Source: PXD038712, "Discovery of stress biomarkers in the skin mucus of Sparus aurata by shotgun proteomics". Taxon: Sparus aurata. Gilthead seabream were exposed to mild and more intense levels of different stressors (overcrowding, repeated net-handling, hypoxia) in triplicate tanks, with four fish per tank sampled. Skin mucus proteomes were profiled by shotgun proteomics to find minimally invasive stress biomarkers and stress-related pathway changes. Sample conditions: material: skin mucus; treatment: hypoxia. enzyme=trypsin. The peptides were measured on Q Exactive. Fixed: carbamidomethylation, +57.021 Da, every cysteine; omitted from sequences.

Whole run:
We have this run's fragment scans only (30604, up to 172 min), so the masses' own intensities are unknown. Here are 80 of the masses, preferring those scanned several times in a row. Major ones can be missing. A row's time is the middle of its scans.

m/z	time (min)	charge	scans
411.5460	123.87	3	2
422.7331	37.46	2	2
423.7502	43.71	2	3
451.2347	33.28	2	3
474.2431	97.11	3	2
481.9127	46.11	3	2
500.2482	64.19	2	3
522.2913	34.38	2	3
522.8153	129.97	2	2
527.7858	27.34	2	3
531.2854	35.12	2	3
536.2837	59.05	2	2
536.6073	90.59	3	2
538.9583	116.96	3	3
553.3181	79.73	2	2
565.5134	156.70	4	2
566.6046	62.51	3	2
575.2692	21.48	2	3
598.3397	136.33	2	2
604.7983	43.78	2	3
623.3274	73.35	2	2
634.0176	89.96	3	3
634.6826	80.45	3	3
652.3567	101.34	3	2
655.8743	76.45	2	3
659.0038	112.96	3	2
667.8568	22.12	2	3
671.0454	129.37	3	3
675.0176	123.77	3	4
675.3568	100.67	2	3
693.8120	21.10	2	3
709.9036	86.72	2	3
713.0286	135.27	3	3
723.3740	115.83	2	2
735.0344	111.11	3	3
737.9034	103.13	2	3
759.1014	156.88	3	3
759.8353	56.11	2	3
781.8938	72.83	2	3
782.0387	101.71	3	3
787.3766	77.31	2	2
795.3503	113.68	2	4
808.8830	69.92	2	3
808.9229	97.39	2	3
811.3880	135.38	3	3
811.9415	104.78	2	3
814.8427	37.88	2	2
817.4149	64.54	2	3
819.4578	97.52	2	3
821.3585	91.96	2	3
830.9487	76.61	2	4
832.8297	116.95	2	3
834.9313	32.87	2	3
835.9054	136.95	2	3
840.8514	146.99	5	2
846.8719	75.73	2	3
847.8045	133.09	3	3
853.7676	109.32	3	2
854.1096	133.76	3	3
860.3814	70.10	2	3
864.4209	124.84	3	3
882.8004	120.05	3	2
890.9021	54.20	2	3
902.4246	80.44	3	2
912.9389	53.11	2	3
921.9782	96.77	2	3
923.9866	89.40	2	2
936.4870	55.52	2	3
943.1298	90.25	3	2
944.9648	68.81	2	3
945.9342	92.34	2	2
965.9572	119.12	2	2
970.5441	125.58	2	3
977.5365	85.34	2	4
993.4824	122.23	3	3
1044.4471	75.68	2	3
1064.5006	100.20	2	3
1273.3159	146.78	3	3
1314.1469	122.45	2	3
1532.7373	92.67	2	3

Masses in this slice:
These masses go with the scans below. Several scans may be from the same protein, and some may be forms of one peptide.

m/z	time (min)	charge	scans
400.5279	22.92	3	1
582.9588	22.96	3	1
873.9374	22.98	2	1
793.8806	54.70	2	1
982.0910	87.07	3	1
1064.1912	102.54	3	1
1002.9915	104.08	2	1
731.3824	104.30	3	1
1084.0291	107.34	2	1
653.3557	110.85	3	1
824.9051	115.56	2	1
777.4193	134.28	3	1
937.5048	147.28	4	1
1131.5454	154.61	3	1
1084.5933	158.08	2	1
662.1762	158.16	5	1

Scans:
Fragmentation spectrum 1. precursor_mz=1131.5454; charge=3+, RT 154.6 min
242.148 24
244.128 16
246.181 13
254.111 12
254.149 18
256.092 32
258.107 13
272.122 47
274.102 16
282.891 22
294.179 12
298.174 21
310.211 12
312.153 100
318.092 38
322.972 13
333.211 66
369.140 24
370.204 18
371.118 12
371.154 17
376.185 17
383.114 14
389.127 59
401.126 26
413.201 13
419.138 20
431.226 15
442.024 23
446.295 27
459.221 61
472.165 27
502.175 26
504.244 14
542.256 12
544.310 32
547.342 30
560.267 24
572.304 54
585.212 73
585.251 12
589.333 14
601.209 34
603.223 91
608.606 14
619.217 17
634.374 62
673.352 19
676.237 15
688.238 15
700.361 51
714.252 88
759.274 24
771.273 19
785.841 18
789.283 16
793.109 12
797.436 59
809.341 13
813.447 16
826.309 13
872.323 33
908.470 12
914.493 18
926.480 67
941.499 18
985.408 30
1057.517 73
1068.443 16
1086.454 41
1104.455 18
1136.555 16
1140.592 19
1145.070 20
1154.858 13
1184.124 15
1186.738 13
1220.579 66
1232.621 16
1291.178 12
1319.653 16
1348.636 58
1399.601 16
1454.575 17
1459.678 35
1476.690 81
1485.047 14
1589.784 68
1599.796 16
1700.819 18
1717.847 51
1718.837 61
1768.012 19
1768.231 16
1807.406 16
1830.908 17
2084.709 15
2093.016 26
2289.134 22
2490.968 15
Proposed peptide: [+42.0106]-AASDDTEGTLTPVDFIQLQQYMEYSTLSVK [99%]
Source protein: Diacylglycerol kinase (DGKA, A0A671YK00)
Explained peaks: 242.148 [int IQ]; 244.128 [a3]; 246.181 [y2]; 254.111 [b3-H2O]; 256.092 [int ASD-H2O]; 272.122 [b3]; 274.102 [int ASD]; 298.174 [int TPV]; 312.153 [int PVD]; 318.092 [int SDD]; 333.211 [y3]; 369.140 [b4-H2O]; 370.204 [int QLQ]; 376.185 [int DFI]; 389.127 [int ASDD]; 413.201 [int TPVD]; 419.138 [int SDDT]; 446.295 [y4]; 459.221 [int PVDF]; 502.175 [b5]; 504.244 [int DFIQ]; 547.342 [y5]; 572.304 [int PVDFI]; 585.212 [b6-H2O]; 603.223 [b6]; 634.374 [y6]; 700.361 [int PVDFIQ]; 714.252 [b7-H2O]; 771.273 [b8-H2O]; 789.283 [b8]; 797.436 [y7]; 872.323 [b9-H2O]; 908.470 [y8-H2O]; 926.480 [y8]; 985.408 [b10-H2O]; 1057.517 [y9]; 1086.454 [b11-H2O]; 1104.455 [b11]; 1136.555 [y19-NH3 2+]; 1145.070 [y19 2+]; 1220.579 [y10]; 1348.636 [y11]; 1459.678 [y12-NH3]; 1476.690 [y12]; 1589.784 [y13]; 1700.819 [y14-NH3]; 1717.847 [y14]; 1718.837 [y14 isotope]; 1830.908 [y15]; 2093.016 [y17]; 2289.134 [y19]

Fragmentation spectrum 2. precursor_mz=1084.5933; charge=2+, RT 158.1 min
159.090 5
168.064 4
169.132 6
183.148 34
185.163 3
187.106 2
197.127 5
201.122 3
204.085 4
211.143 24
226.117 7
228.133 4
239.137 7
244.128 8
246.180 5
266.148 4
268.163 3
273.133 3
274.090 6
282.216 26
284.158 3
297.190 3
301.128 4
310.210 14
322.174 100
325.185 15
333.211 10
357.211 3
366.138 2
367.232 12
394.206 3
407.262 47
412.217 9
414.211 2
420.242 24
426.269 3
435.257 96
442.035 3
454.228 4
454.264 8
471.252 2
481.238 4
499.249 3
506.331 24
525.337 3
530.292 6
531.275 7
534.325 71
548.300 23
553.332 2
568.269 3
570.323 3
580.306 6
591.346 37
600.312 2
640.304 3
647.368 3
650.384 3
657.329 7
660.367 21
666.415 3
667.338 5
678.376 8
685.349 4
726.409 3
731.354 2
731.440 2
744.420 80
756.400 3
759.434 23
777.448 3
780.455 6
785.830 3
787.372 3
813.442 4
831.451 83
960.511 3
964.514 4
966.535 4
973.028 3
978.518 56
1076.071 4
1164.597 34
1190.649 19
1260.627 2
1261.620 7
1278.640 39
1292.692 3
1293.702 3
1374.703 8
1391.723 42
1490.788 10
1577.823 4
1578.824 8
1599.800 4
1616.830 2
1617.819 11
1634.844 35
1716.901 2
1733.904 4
Proposed peptide: [-17.0265]-QLPLVGSVLNWFSPVQSSVK [99%]
Source protein: Pyridoxal-dependent decarboxylase domain-containing protein 1 (PDXDC1, A0A671V460)
Explained peaks: 159.090 [imm. W]; 183.148 [int LP-CO]; 187.106 [int SV]; 197.127 [a2]; 211.143 [int LP]; 226.117 [int VGS-H2O]; 228.133 [int LN]; 244.128 [int VGS]; 246.180 [y2]; 266.148 [int SPV-H2O]; 273.133 [int NW-CO]; 284.158 [int SPV]; 301.128 [int NW]; 310.210 [int PLV]; 322.174 [b3]; 325.185 [int PVQ]; 333.211 [y3]; 357.211 [int LVGS]; 367.232 [int PLVG]; 407.262 [a4]; 412.217 [int SPVQ]; 414.211 [int LNW]; 420.242 [y4]; 435.257 [b4]; 454.264 [int PLVGS]; 499.249 [int PVQSS]; 506.331 [a5]; 530.292 [y5-H2O]; 531.275 [y5-NH3]; 534.325 [b5]; 548.300 [y5]; 553.332 [int PLVGSV]; 591.346 [b6]; 647.368 [y6]; 650.384 [a7]; 660.367 [b7-H2O]; 678.376 [b7]; 726.409 [y7-H2O]; 744.420 [y7]; 759.434 [b8-H2O]; 777.448 [b8]; 813.442 [y8-H2O]; 831.451 [y8]; 960.511 [y9-H2O]; 978.518 [y9]; 1076.071 [parent-NH3 2+]; 1164.597 [y10]; 1190.649 [b11]; 1260.627 [y11-H2O]; 1261.620 [y11-NH3]; 1278.640 [y11]; 1374.703 [y12-NH3]; 1391.723 [y12]; 1490.788 [y13]; 1577.823 [y14]; 1578.824 [y14 isotope]; 1616.830 [y15-H2O]; 1617.819 [y15-NH3]; 1634.844 [y15]; 1733.904 [y16]

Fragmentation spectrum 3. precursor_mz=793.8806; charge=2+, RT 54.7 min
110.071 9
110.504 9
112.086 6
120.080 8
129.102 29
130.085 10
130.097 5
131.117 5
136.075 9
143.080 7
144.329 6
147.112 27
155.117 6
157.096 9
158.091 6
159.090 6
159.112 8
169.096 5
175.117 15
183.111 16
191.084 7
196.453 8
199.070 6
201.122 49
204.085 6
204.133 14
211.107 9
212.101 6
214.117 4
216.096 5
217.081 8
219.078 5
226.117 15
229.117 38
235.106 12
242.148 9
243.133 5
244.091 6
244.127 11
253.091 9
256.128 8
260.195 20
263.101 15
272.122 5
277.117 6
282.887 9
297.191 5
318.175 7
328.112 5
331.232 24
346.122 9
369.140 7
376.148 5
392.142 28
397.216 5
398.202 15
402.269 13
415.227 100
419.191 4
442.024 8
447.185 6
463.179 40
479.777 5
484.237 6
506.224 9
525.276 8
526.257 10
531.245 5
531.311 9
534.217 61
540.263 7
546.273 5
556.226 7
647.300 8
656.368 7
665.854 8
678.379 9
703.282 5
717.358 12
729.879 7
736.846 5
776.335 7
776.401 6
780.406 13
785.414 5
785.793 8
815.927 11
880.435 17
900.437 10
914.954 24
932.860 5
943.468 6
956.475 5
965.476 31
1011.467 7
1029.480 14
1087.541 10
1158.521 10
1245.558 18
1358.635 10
Proposed peptide: EVLSEEDELQPNGK [99%]
Source protein: long-chain-fatty-acid--CoA ligase (ACSL3, A0A671XZQ8)
Explained peaks: 129.102 [y1-H2O]; 130.085 [y1-NH3]; 147.112 [y1]; 201.122 [a2]; 204.133 [y2]; 211.107 [b2-H2O]; 229.117 [b2]; 318.175 [y3]; 328.112 [int SEE-H2O]; 346.122 [int SEE]; 397.216 [y4-H2O]; 398.202 [y4-NH3]; 415.227 [y4]; 526.257 [y5-NH3]; 540.263 [b5-H2O]; 656.368 [y6]; 785.414 [y7]; 900.437 [y8]; 1011.467 [y9-H2O]; 1029.480 [y9]; 1158.521 [y10]; 1245.558 [y11]; 1358.635 [y12]

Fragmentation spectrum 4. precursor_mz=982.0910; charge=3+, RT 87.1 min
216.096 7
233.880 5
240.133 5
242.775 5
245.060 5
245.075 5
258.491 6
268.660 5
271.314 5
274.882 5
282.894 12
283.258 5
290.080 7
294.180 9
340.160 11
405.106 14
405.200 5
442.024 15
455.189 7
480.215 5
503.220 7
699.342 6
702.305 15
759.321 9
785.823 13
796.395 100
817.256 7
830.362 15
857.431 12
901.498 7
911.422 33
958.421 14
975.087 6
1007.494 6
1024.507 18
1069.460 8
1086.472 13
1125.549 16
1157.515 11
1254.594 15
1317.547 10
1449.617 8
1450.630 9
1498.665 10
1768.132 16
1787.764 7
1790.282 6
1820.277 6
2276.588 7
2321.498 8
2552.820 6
Proposed peptide: KESNDQGAQQACEDEETLDPNQYFK [99%]
Source protein: Lysine--tRNA ligase (KARS1, A0A671XKX2)
Explained peaks: 240.133 [b2-H2O]; 245.075 [int ED]; 290.080 [int CE]; 294.180 [y2]; 340.160 [int PNQ]; 405.106 [int CED]; 455.189 [int DPNQ]; 503.220 [int PNQY]; 699.342 [y5]; 702.305 [b6]; 759.321 [b7]; 796.395 [y6]; 830.362 [b8]; 911.422 [y7]; 958.421 [b9]; 1024.507 [y8]; 1069.460 [b10-NH3]; 1086.472 [b10]; 1125.549 [y9]; 1157.515 [b11]; 1254.594 [y10]; 1317.547 [b12]; 1498.665 [y12]

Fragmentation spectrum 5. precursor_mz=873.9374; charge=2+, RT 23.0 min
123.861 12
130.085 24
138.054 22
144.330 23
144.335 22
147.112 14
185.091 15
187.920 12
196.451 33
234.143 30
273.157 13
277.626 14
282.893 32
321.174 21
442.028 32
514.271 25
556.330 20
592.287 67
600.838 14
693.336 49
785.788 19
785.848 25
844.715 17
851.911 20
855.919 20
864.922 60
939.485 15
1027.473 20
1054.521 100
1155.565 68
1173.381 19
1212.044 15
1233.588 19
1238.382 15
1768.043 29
Proposed peptide: AQTGRPSLQDTPSSSSK [90%]
Source protein: Pyridoxal-dependent decarboxylase domain-containing protein 1 (PDXDC1, A0A671V460)
Explained peaks: 130.085 [y1-NH3]; 147.112 [y1]; 185.091 [int PS]; 234.143 [y2]; 273.157 [a3]; 321.174 [y3]; 514.271 [b5]; 592.287 [y6]; 693.336 [y7]; 864.922 [parent-H2O 2+]; 1054.521 [b10]; 1155.565 [b11]; 1233.588 [y12]

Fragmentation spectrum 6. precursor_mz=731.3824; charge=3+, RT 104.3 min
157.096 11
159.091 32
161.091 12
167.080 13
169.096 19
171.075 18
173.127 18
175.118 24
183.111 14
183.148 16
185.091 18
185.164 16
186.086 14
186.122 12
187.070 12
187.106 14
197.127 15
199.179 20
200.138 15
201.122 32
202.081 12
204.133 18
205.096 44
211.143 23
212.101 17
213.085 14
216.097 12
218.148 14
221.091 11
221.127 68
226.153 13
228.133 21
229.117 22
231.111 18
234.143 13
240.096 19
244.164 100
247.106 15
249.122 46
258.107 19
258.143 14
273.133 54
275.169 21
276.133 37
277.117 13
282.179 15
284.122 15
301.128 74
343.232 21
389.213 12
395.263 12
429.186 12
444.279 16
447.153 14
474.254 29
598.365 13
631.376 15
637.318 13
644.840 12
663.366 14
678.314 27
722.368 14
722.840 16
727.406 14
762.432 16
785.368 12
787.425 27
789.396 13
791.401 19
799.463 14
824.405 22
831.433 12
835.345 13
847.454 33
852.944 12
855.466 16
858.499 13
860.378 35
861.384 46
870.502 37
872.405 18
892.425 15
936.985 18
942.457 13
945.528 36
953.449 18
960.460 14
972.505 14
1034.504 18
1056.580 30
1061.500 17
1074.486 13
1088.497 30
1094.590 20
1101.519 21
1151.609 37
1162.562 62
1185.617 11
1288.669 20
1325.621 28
Proposed peptide: TFAPAMTAIHGPPITGPNVSGR [90%]
Source protein: Mediator complex subunit 15 (MED15, A0A671W2X2)
Explained peaks: 175.118 [y1]; 221.127 [a2]; 231.111 [b2-H2O]; 249.122 [b2]; 644.840 [y13 2+]; 787.425 [y16 2+]; 852.944 [y17 2+]; 936.985 [y19 2+]; 972.505 [y20 2+]; 1094.590 [y11]; 1151.609 [y12]; 1288.669 [y13]
Likely co-fragmented peptide: HYGAGWLSMANAGK/2 at m/z 731.85, with 204.133 [y2]; 275.169 [y3]; 301.128 [b2]; 389.213 [y4]; 429.186 [b4]; 785.368 [b7]; 791.401 [y8]; 872.405 [b8]; 1034.504 [y10]; 1162.562 [y12]; 1325.621 [y13]

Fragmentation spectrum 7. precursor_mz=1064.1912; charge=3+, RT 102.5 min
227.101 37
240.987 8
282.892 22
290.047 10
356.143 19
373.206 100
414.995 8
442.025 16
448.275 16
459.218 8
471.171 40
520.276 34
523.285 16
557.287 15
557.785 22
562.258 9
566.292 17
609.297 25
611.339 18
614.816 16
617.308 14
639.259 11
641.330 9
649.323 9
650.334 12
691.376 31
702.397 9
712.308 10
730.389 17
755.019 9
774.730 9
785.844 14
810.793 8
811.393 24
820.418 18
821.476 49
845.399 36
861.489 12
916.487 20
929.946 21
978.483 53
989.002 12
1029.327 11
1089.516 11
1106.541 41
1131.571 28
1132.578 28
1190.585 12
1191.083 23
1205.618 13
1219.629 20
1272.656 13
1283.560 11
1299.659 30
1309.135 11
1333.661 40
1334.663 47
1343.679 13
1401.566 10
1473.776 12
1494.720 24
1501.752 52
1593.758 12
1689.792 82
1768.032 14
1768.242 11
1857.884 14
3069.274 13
Proposed peptide: TTPSSSIHPPISQPAPEEDLQSASNVFPEK [90%]
Source protein: Pyridoxal-dependent decarboxylase domain-containing protein 1 (PDXDC1, A0A671V460)
Explained peaks: 227.101 [int PE]; 356.143 [int PEE]; 373.206 [y3]; 471.171 [int PEED]; 520.276 [y4]; 523.285 [int PPISQ]; 609.297 [int PSSSIH]; 639.259 [int PAPEED]; 712.308 [int PEEDLQ]; 811.393 [b8]; 820.418 [y7]; 845.399 [y15 2+]; 978.483 [y9]; 1089.516 [y10-NH3]; 1106.541 [y10]; 1190.585 [y22 2+]; 1191.083 [y22 2+ isotope]; 1205.618 [b12]; 1219.629 [y11]; 1333.661 [b13]; 1334.663 [y12]; 1494.720 [y28 2+]; 1501.752 [b15]; 1689.792 [y15]; 1857.884 [y17]

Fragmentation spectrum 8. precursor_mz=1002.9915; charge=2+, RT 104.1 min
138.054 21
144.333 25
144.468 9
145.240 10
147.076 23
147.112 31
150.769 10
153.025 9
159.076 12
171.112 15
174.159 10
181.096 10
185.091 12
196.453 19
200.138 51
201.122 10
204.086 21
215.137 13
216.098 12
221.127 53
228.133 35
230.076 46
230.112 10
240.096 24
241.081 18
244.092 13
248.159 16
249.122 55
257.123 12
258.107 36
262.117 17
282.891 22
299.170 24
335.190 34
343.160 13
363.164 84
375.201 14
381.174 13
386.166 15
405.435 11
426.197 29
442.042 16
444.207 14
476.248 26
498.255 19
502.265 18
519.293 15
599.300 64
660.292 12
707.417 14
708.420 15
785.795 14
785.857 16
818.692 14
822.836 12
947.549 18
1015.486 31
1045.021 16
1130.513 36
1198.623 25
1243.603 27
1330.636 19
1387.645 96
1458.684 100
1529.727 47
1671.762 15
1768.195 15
Proposed peptide: TFNLAAGSLDSTEVTYSTK [99%]
Source protein: Pyridoxal-dependent decarboxylase domain-containing protein 1 (PDXDC1, A0A671V460)
Explained peaks: 147.112 [y1]; 200.138 [int NL-CO]; 201.122 [int SL]; 216.098 [int AGS]; 221.127 [a2]; 228.133 [int NL]; 248.159 [y2]; 249.122 [b2]; 262.117 [int FN]; 299.170 [int NLA]; 335.190 [y3]; 363.164 [b3]; 375.201 [int FNL]; 476.248 [b4]; 498.255 [y4]; 599.300 [y5]; 1015.486 [y9]; 1130.513 [y10]; 1243.603 [y11]; 1330.636 [y12]; 1387.645 [y13]; 1458.684 [y14]; 1529.727 [y15]

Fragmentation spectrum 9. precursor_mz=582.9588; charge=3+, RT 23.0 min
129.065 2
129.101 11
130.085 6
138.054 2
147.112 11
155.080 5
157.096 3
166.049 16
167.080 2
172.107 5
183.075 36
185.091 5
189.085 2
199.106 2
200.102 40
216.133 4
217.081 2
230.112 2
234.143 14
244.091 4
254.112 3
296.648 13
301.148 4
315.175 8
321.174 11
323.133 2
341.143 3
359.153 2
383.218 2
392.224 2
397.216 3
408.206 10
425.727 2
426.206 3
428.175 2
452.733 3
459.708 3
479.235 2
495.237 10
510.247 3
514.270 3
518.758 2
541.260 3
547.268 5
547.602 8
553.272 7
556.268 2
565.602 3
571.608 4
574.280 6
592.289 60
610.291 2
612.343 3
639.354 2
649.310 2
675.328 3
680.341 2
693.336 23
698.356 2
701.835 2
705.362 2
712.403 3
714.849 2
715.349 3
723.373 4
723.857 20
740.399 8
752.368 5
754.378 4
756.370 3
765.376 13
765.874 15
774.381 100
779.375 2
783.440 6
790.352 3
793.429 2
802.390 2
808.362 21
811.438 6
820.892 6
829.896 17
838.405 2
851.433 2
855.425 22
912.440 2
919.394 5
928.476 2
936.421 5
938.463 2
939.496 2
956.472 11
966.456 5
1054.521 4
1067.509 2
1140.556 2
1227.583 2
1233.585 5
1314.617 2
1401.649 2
The same neutral mass as scan 5, at another charge and at about the same time. Shared peaks include that scan's b5, b10, y1, y2, y3, y6, y7 and y12.
Proposed peptide: AQTGRPSLQDTPSSSSK [99%]
Source protein: Pyridoxal-dependent decarboxylase domain-containing protein 1 (PDXDC1, A0A671V460)
Explained peaks: 129.101 [y1-H2O]; 130.085 [y1-NH3]; 147.112 [y1]; 157.096 [int PS-CO]; 167.080 [int PS-H2O]; 172.107 [a2]; 183.075 [b2-NH3]; 185.091 [int PS]; 189.085 [int DT-CO]; 199.106 [int TP]; 200.102 [b2]; 216.133 [y2-H2O]; 217.081 [int DT]; 230.112 [int QT]; 234.143 [y2]; 244.091 [int QD]; 296.648 [y6 2+]; 301.148 [b3]; 315.175 [int TGR]; 321.174 [y3]; 341.143 [b4-NH3]; 359.153 [int PSSS]; 397.216 [b8-H2O 2+]; 408.206 [y4]; 459.708 [y9-H2O 2+]; 495.237 [y5]; 514.270 [b5]; 518.758 [b10-H2O 2+]; 541.260 [int PSLQD]; 574.280 [y6-H2O]; 592.289 [y6]; 675.328 [y7-H2O]; 680.341 [b7-H2O]; 693.336 [y7]; 698.356 [b7]; 714.849 [y14-H2O 2+]; 715.349 [y14-NH3 2+]; 723.857 [y14 2+]; 765.376 [y15-H2O 2+]; 765.874 [y15-NH3 2+]; 774.381 [y15 2+]; 783.440 [a8]; 790.352 [y8-H2O]; 793.429 [b8-H2O]; 808.362 [y8]; 811.438 [b8]; 829.896 [y16-NH3 2+]; 838.405 [y16 2+]; 919.394 [y9-NH3]; 936.421 [y9]; 939.496 [b9]; 1054.521 [b10]; 1233.585 [y12]

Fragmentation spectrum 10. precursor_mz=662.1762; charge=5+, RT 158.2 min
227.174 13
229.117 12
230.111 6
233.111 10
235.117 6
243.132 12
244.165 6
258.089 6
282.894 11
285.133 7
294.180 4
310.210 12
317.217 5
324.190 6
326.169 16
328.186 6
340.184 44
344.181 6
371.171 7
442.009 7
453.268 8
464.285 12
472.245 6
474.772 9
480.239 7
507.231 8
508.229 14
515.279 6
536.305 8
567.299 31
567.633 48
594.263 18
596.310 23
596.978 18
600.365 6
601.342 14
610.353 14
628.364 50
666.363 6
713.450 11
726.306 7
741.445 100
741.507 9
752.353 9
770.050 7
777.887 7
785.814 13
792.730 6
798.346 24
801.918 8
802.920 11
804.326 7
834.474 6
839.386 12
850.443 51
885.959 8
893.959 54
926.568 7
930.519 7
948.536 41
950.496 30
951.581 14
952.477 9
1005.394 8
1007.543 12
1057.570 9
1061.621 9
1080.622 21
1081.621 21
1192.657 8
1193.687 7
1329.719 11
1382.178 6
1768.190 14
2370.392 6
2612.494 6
Proposed peptide: KGELSIIPIELTLLSPCLHMLPHLHFGLK [99%]
Source protein: Lysine--tRNA ligase (KARS1, A0A671XKX2)
Explained peaks: 227.174 [int II]; 235.117 [int PH]; 243.132 [int EL]; 258.089 [int PC]; 285.133 [int HF]; 317.217 [y3]; 326.169 [int ELT-H2O]; 340.184 [int PIE]; 344.181 [int ELT]; 371.171 [int PCL]; 453.268 [int IPIE]; 464.285 [y4]; 474.772 [y8 2+]; 508.229 [int PCLH]; 515.279 [b5]; 567.299 [y14 3+]; 567.633 [y14 3+ isotope]; 596.310 [y15 3+]; 600.365 [a6]; 601.342 [y5]; 610.353 [b6-H2O]; 628.364 [b6]; 713.450 [a7]; 741.445 [b7]; 752.353 [int PCLHML]; 801.918 [y13 2+]; 850.443 [y14 2+]; 893.959 [y15 2+]; 948.536 [y8]; 950.496 [y16 2+]; 951.581 [b9]; 1057.570 [y18 2+]; 1061.621 [y9]; 1080.622 [b10]; 1081.621 [b10 isotope]; 1192.657 [y10]; 1329.719 [y11]

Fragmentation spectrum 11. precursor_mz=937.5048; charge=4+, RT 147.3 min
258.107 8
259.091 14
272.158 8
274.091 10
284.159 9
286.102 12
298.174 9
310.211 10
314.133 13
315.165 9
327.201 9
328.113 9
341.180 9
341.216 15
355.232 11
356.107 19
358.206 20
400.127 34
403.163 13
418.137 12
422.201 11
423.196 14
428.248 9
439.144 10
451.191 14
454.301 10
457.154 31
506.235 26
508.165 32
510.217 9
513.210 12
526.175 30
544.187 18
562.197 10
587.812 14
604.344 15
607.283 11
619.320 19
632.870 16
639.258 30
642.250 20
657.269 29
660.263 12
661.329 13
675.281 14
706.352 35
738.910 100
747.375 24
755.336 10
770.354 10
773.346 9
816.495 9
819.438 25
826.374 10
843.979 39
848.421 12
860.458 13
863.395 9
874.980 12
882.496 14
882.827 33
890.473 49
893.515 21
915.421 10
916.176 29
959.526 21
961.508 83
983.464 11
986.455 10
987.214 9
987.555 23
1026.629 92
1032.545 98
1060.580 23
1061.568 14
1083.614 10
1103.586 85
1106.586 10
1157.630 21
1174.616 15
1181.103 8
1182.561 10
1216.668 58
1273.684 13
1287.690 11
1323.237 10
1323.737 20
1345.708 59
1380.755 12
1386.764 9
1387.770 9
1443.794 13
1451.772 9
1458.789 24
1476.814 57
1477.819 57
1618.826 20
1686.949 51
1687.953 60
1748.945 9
Proposed peptide: EEDTSLLNVTPDGHVLQIVPIPDTHPLLVFVNPK [90%]
Source protein: Diacylglycerol kinase (DGKA, A0A671YK00)
Explained peaks: 259.091 [b2]; 298.174 [int VTP]; 310.211 [int IVP]; 314.133 [int TPD]; 315.165 [int NVT]; 327.201 [int LNV]; 341.180 [y3-NH3]; 341.216 [int LLN]; 355.232 [int LQI]; 356.107 [b3-H2O]; 358.206 [y3]; 428.248 [int SLLN]; 451.191 [int PDTH]; 454.301 [int VLQI]; 457.154 [b4-H2O]; 506.235 [int PDGHV]; 544.187 [b5-H2O]; 562.197 [b5]; 604.344 [y5]; 619.320 [int PDGHVL]; 632.870 [y11 2+]; 657.269 [b6-H2O]; 661.329 [int PIPDTH]; 675.281 [b6]; 738.910 [y13 2+]; 770.354 [b7-H2O]; 816.495 [y7]; 843.979 [y15 2+]; 882.496 [y24 3+]; 882.827 [y24 3+ isotope]; 893.515 [y16 2+]; 916.176 [y25 3+]; 983.464 [b9-H2O]; 987.214 [y27 3+]; 987.555 [y27 3+ isotope]; 1026.629 [y9]; 1323.237 [y24 2+]; 1323.737 [y24 2+ isotope]; 1476.814 [y13]; 1477.819 [y13 isotope]; 1686.949 [y15]; 1687.953 [y15 isotope]

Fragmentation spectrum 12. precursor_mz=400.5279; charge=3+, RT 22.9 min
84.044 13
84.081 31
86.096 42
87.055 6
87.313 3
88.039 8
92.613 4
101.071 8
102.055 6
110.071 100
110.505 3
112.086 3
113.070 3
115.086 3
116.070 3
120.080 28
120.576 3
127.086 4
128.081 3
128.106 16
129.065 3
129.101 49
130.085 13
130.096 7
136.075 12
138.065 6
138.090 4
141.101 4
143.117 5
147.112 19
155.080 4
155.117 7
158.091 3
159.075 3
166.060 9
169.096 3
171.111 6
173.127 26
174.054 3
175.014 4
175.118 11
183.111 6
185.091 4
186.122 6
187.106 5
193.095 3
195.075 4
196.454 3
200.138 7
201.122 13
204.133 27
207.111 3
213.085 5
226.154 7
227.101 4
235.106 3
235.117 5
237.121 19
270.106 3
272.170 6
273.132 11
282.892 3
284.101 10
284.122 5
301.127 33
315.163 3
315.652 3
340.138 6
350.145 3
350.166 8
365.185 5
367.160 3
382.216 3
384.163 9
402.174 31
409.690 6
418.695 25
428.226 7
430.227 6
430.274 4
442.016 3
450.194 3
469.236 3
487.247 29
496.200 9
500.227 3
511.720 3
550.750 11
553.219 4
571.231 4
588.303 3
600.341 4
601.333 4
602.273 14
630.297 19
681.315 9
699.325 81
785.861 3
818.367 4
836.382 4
Proposed peptide: VTYHPDGPEGK [99%]
Source protein: Lysine--tRNA ligase (KARS1, A0A671XKX2)
Explained peaks: 84.044 [imm. E-H2O]; 84.081 [imm. K-NH3]; 88.039 [imm. D]; 102.055 [imm. E]; 110.071 [imm. H]; 127.086 [int GP-CO]; 129.101 [y1-H2O]; 130.085 [y1-NH3]; 136.075 [imm. Y]; 147.112 [y1]; 155.080 [int GP]; 173.127 [a2]; 183.111 [b2-H2O]; 185.091 [int PD-CO]; 186.122 [y2-H2O]; 187.106 [y2-NH3]; 201.122 [b2]; 204.133 [y2]; 213.085 [int PD]; 227.101 [int PE]; 235.117 [int HP]; 270.106 [int PDG]; 273.132 [int YH-CO]; 284.122 [int GPE]; 301.127 [int YH]; 315.163 [y3-H2O]; 350.145 [int HPD]; 350.166 [y7 2+]; 367.160 [int PDGP]; 384.163 [int TYH-H2O]; 402.174 [int TYH]; 409.690 [y8-H2O 2+]; 418.695 [y8 2+]; 430.227 [y4]; 469.236 [y5-H2O]; 487.247 [y5]; 496.200 [int PDGPE]; 500.227 [y9 2+]; 550.750 [y10 2+]; 553.219 [int PDGPEG]; 602.273 [y6]; 681.315 [y7-H2O]; 699.325 [y7]; 818.367 [y8-H2O]; 836.382 [y8]

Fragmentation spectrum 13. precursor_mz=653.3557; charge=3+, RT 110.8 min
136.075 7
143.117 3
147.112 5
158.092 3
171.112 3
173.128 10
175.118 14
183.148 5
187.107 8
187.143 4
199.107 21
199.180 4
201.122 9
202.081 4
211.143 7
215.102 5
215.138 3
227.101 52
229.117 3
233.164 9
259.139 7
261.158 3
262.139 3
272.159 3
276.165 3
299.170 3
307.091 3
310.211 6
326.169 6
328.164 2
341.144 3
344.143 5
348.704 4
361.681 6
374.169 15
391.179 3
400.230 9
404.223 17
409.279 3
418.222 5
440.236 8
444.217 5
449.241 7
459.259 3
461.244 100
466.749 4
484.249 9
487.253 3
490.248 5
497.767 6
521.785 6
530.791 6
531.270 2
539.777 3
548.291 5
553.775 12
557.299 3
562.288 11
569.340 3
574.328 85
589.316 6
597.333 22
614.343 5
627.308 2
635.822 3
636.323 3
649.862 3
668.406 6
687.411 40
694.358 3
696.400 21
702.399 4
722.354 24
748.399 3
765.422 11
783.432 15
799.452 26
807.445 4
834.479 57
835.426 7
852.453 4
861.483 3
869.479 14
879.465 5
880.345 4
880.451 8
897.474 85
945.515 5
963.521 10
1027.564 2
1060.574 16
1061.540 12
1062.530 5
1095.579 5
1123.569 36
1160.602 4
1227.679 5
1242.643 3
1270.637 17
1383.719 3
Proposed peptide: unknown

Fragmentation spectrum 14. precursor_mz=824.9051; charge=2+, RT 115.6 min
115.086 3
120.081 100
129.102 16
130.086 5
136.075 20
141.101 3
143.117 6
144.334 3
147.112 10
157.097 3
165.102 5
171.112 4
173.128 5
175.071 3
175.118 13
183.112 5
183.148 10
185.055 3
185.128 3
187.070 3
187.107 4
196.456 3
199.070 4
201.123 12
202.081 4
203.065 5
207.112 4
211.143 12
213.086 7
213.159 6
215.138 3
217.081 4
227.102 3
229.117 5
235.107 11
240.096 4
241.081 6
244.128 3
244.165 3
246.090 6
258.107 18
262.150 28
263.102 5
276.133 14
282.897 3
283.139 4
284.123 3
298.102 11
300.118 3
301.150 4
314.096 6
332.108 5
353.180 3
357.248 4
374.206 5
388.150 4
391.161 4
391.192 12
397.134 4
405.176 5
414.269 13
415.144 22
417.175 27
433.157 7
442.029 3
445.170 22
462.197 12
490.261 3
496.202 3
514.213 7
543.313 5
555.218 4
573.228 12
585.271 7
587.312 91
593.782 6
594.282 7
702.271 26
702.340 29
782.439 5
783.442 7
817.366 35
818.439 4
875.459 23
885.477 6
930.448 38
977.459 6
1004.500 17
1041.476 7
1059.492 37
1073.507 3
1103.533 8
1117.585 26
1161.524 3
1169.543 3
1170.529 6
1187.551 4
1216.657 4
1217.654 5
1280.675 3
Proposed peptide: DSETVLEGFQEGPLK [99%]
Source protein: Phosphatidylinositol 4,5-bisphosphate 5-phosphatase A (INPP5J, A0A671UWM9)
Explained peaks: 120.081 [imm. F]; 129.102 [y1-H2O]; 130.086 [y1-NH3]; 147.112 [y1]; 175.071 [a2]; 185.055 [b2-H2O]; 203.065 [b2]; 284.123 [int EGP]; 314.096 [b3-H2O]; 332.108 [b3]; 357.248 [y3]; 405.176 [int FQE]; 414.269 [y4]; 415.144 [b4-H2O]; 433.157 [b4]; 462.197 [int EGFQ]; 514.213 [b5-H2O]; 543.313 [y5]; 818.439 [y7]; 875.459 [y8]; 1004.500 [y9]; 1117.585 [y10]; 1216.657 [y11]; 1217.654 [y11 isotope]

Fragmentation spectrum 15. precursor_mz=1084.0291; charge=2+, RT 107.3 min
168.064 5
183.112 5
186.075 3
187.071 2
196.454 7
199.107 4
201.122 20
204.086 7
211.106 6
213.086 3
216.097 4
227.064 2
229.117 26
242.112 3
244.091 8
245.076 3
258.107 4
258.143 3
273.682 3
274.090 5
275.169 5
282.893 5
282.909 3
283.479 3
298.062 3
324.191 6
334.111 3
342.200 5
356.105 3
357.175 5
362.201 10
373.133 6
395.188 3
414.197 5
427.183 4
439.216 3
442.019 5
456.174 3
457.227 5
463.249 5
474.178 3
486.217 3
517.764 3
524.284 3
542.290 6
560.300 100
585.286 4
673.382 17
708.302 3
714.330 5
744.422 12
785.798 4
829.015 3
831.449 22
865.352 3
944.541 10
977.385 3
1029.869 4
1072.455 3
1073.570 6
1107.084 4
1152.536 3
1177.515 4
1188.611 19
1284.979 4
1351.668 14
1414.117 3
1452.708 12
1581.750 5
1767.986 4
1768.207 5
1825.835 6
Proposed peptide: EVIDQETYDEISALPTSQK picked at isotope +1 [90%]
Source protein: PYD and CARD domain containing (LOC115567534, A0A671Y652)
Explained peaks: 199.107 [int PT]; 201.122 [a2]; 211.106 [b2-H2O]; 216.097 [int SQ]; 227.064 [int DE-H2O]; 229.117 [b2]; 244.091 [int DQ]; 245.076 [int DE]; 258.107 [int QE]; 258.143 [y2-NH3]; 275.169 [y2]; 324.191 [b3-H2O]; 342.200 [b3]; 357.175 [int IDQ]; 362.201 [y3]; 373.133 [int DQE]; 414.197 [int PTSQ]; 439.216 [b4-H2O]; 457.227 [b4]; 463.249 [y4]; 474.178 [int DQET]; 486.217 [int IDQE]; 542.290 [y5-H2O]; 560.300 [y5]; 585.286 [b5]; 673.382 [y6]; 714.330 [b6]; 744.422 [y7]; 831.449 [y8]; 944.541 [y9]; 1073.570 [y10]; 1188.611 [y11]; 1351.668 [y12]; 1452.708 [y13]; 1581.750 [y14]

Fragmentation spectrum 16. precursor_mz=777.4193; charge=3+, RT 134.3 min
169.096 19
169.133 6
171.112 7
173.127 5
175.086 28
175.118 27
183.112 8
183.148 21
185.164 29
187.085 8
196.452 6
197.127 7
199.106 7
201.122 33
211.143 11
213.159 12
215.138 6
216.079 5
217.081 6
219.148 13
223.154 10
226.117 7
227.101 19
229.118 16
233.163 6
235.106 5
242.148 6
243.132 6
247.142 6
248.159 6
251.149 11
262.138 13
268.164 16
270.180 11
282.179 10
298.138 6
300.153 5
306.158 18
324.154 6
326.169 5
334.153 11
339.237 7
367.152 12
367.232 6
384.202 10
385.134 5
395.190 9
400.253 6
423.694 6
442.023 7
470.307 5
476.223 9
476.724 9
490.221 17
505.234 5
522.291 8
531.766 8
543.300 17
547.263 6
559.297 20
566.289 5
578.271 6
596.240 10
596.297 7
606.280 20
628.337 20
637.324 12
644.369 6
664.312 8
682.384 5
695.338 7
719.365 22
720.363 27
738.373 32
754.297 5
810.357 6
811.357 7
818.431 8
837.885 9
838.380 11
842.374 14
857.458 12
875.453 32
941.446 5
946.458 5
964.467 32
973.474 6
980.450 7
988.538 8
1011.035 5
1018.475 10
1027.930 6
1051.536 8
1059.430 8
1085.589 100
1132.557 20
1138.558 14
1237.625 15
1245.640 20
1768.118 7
Proposed peptide: HILSDATPEPALPLGVLTSENR [99%]
Source protein: Carnitine O-palmitoyltransferase 2, mitochondrial (CPT2, A0A671UYL3)
Explained peaks: 175.118 [y1]; 223.154 [a2]; 251.149 [b2]; 268.164 [int PLG]; 270.180 [int LGV]; 282.179 [int PAL]; 298.138 [int EPA]; 324.154 [int PEP]; 367.232 [int PLGV]; 395.190 [int PEPA]; 505.234 [y4]; 543.300 [y10 2+]; 566.289 [b5]; 606.280 [y5]; 637.324 [b6]; 719.365 [y6]; 720.363 [b7-H2O]; 738.373 [b7]; 818.431 [y7]; 875.453 [y8]; 946.458 [b9-H2O]; 964.467 [b9]; 988.538 [y9]; 1085.589 [y10]; 1132.557 [b11]; 1245.640 [b12]

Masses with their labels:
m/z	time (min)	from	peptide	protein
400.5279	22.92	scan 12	VTYHPDGPEGK	KARS1
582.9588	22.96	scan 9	AQTGRPSLQDTPSSSSK	PDXDC1
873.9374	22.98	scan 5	AQTGRPSLQDTPSSSSK	PDXDC1
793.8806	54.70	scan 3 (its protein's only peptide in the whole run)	EVLSEEDELQPNGK	ACSL3 (rests on one peptide)
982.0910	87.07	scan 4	KESNDQGAQQACEDEETLDPNQYFK	KARS1
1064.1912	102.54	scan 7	TTPSSSIHPPISQPAPEEDLQSASNVFPEK	PDXDC1
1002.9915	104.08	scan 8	TFNLAAGSLDSTEVTYSTK	PDXDC1
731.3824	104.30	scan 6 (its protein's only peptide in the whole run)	TFAPAMTAIHGPPITGPNVSGR	MED15 (rests on one peptide)
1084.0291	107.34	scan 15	EVIDQETYDEISALPTSQK picked at isotope +1	PYD and CARD domain containing (A0A671Y652)
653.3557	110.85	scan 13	unknown	-
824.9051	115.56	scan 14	DSETVLEGFQEGPLK	INPP5J
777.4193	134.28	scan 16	HILSDATPEPALPLGVLTSENR	CPT2
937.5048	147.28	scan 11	EEDTSLLNVTPDGHVLQIVPIPDTHPLLVFVNPK	DGKA
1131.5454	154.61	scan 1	[+42.0106]-AASDDTEGTLTPVDFIQLQQYMEYSTLSVK	DGKA
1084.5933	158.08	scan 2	[-17.0265]-QLPLVGSVLNWFSPVQSSVK	PDXDC1
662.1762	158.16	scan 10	KGELSIIPIELTLLSPCLHMLPHLHFGLK	KARS1

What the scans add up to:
- Scans 1 and 11: 2 peptides of Diacylglycerol kinase (DGKA, A0A671YK00). These scans cover residues 2-31 and 344-377 of its 721 residues.
- Scans 2, 5, 7, 8 and 9: 4 peptides of Pyridoxal-dependent decarboxylase domain-containing protein 1 (PDXDC1, A0A671V460). These scans cover residues 630-649, 652-687 and 723-752 of its 785 residues.
- Scans 4, 10 and 12: 3 peptides of Lysine--tRNA ligase (KARS1, A0A671XKX2). These scans cover residues 74-98, 213-241 and 391-401 of its 609 residues.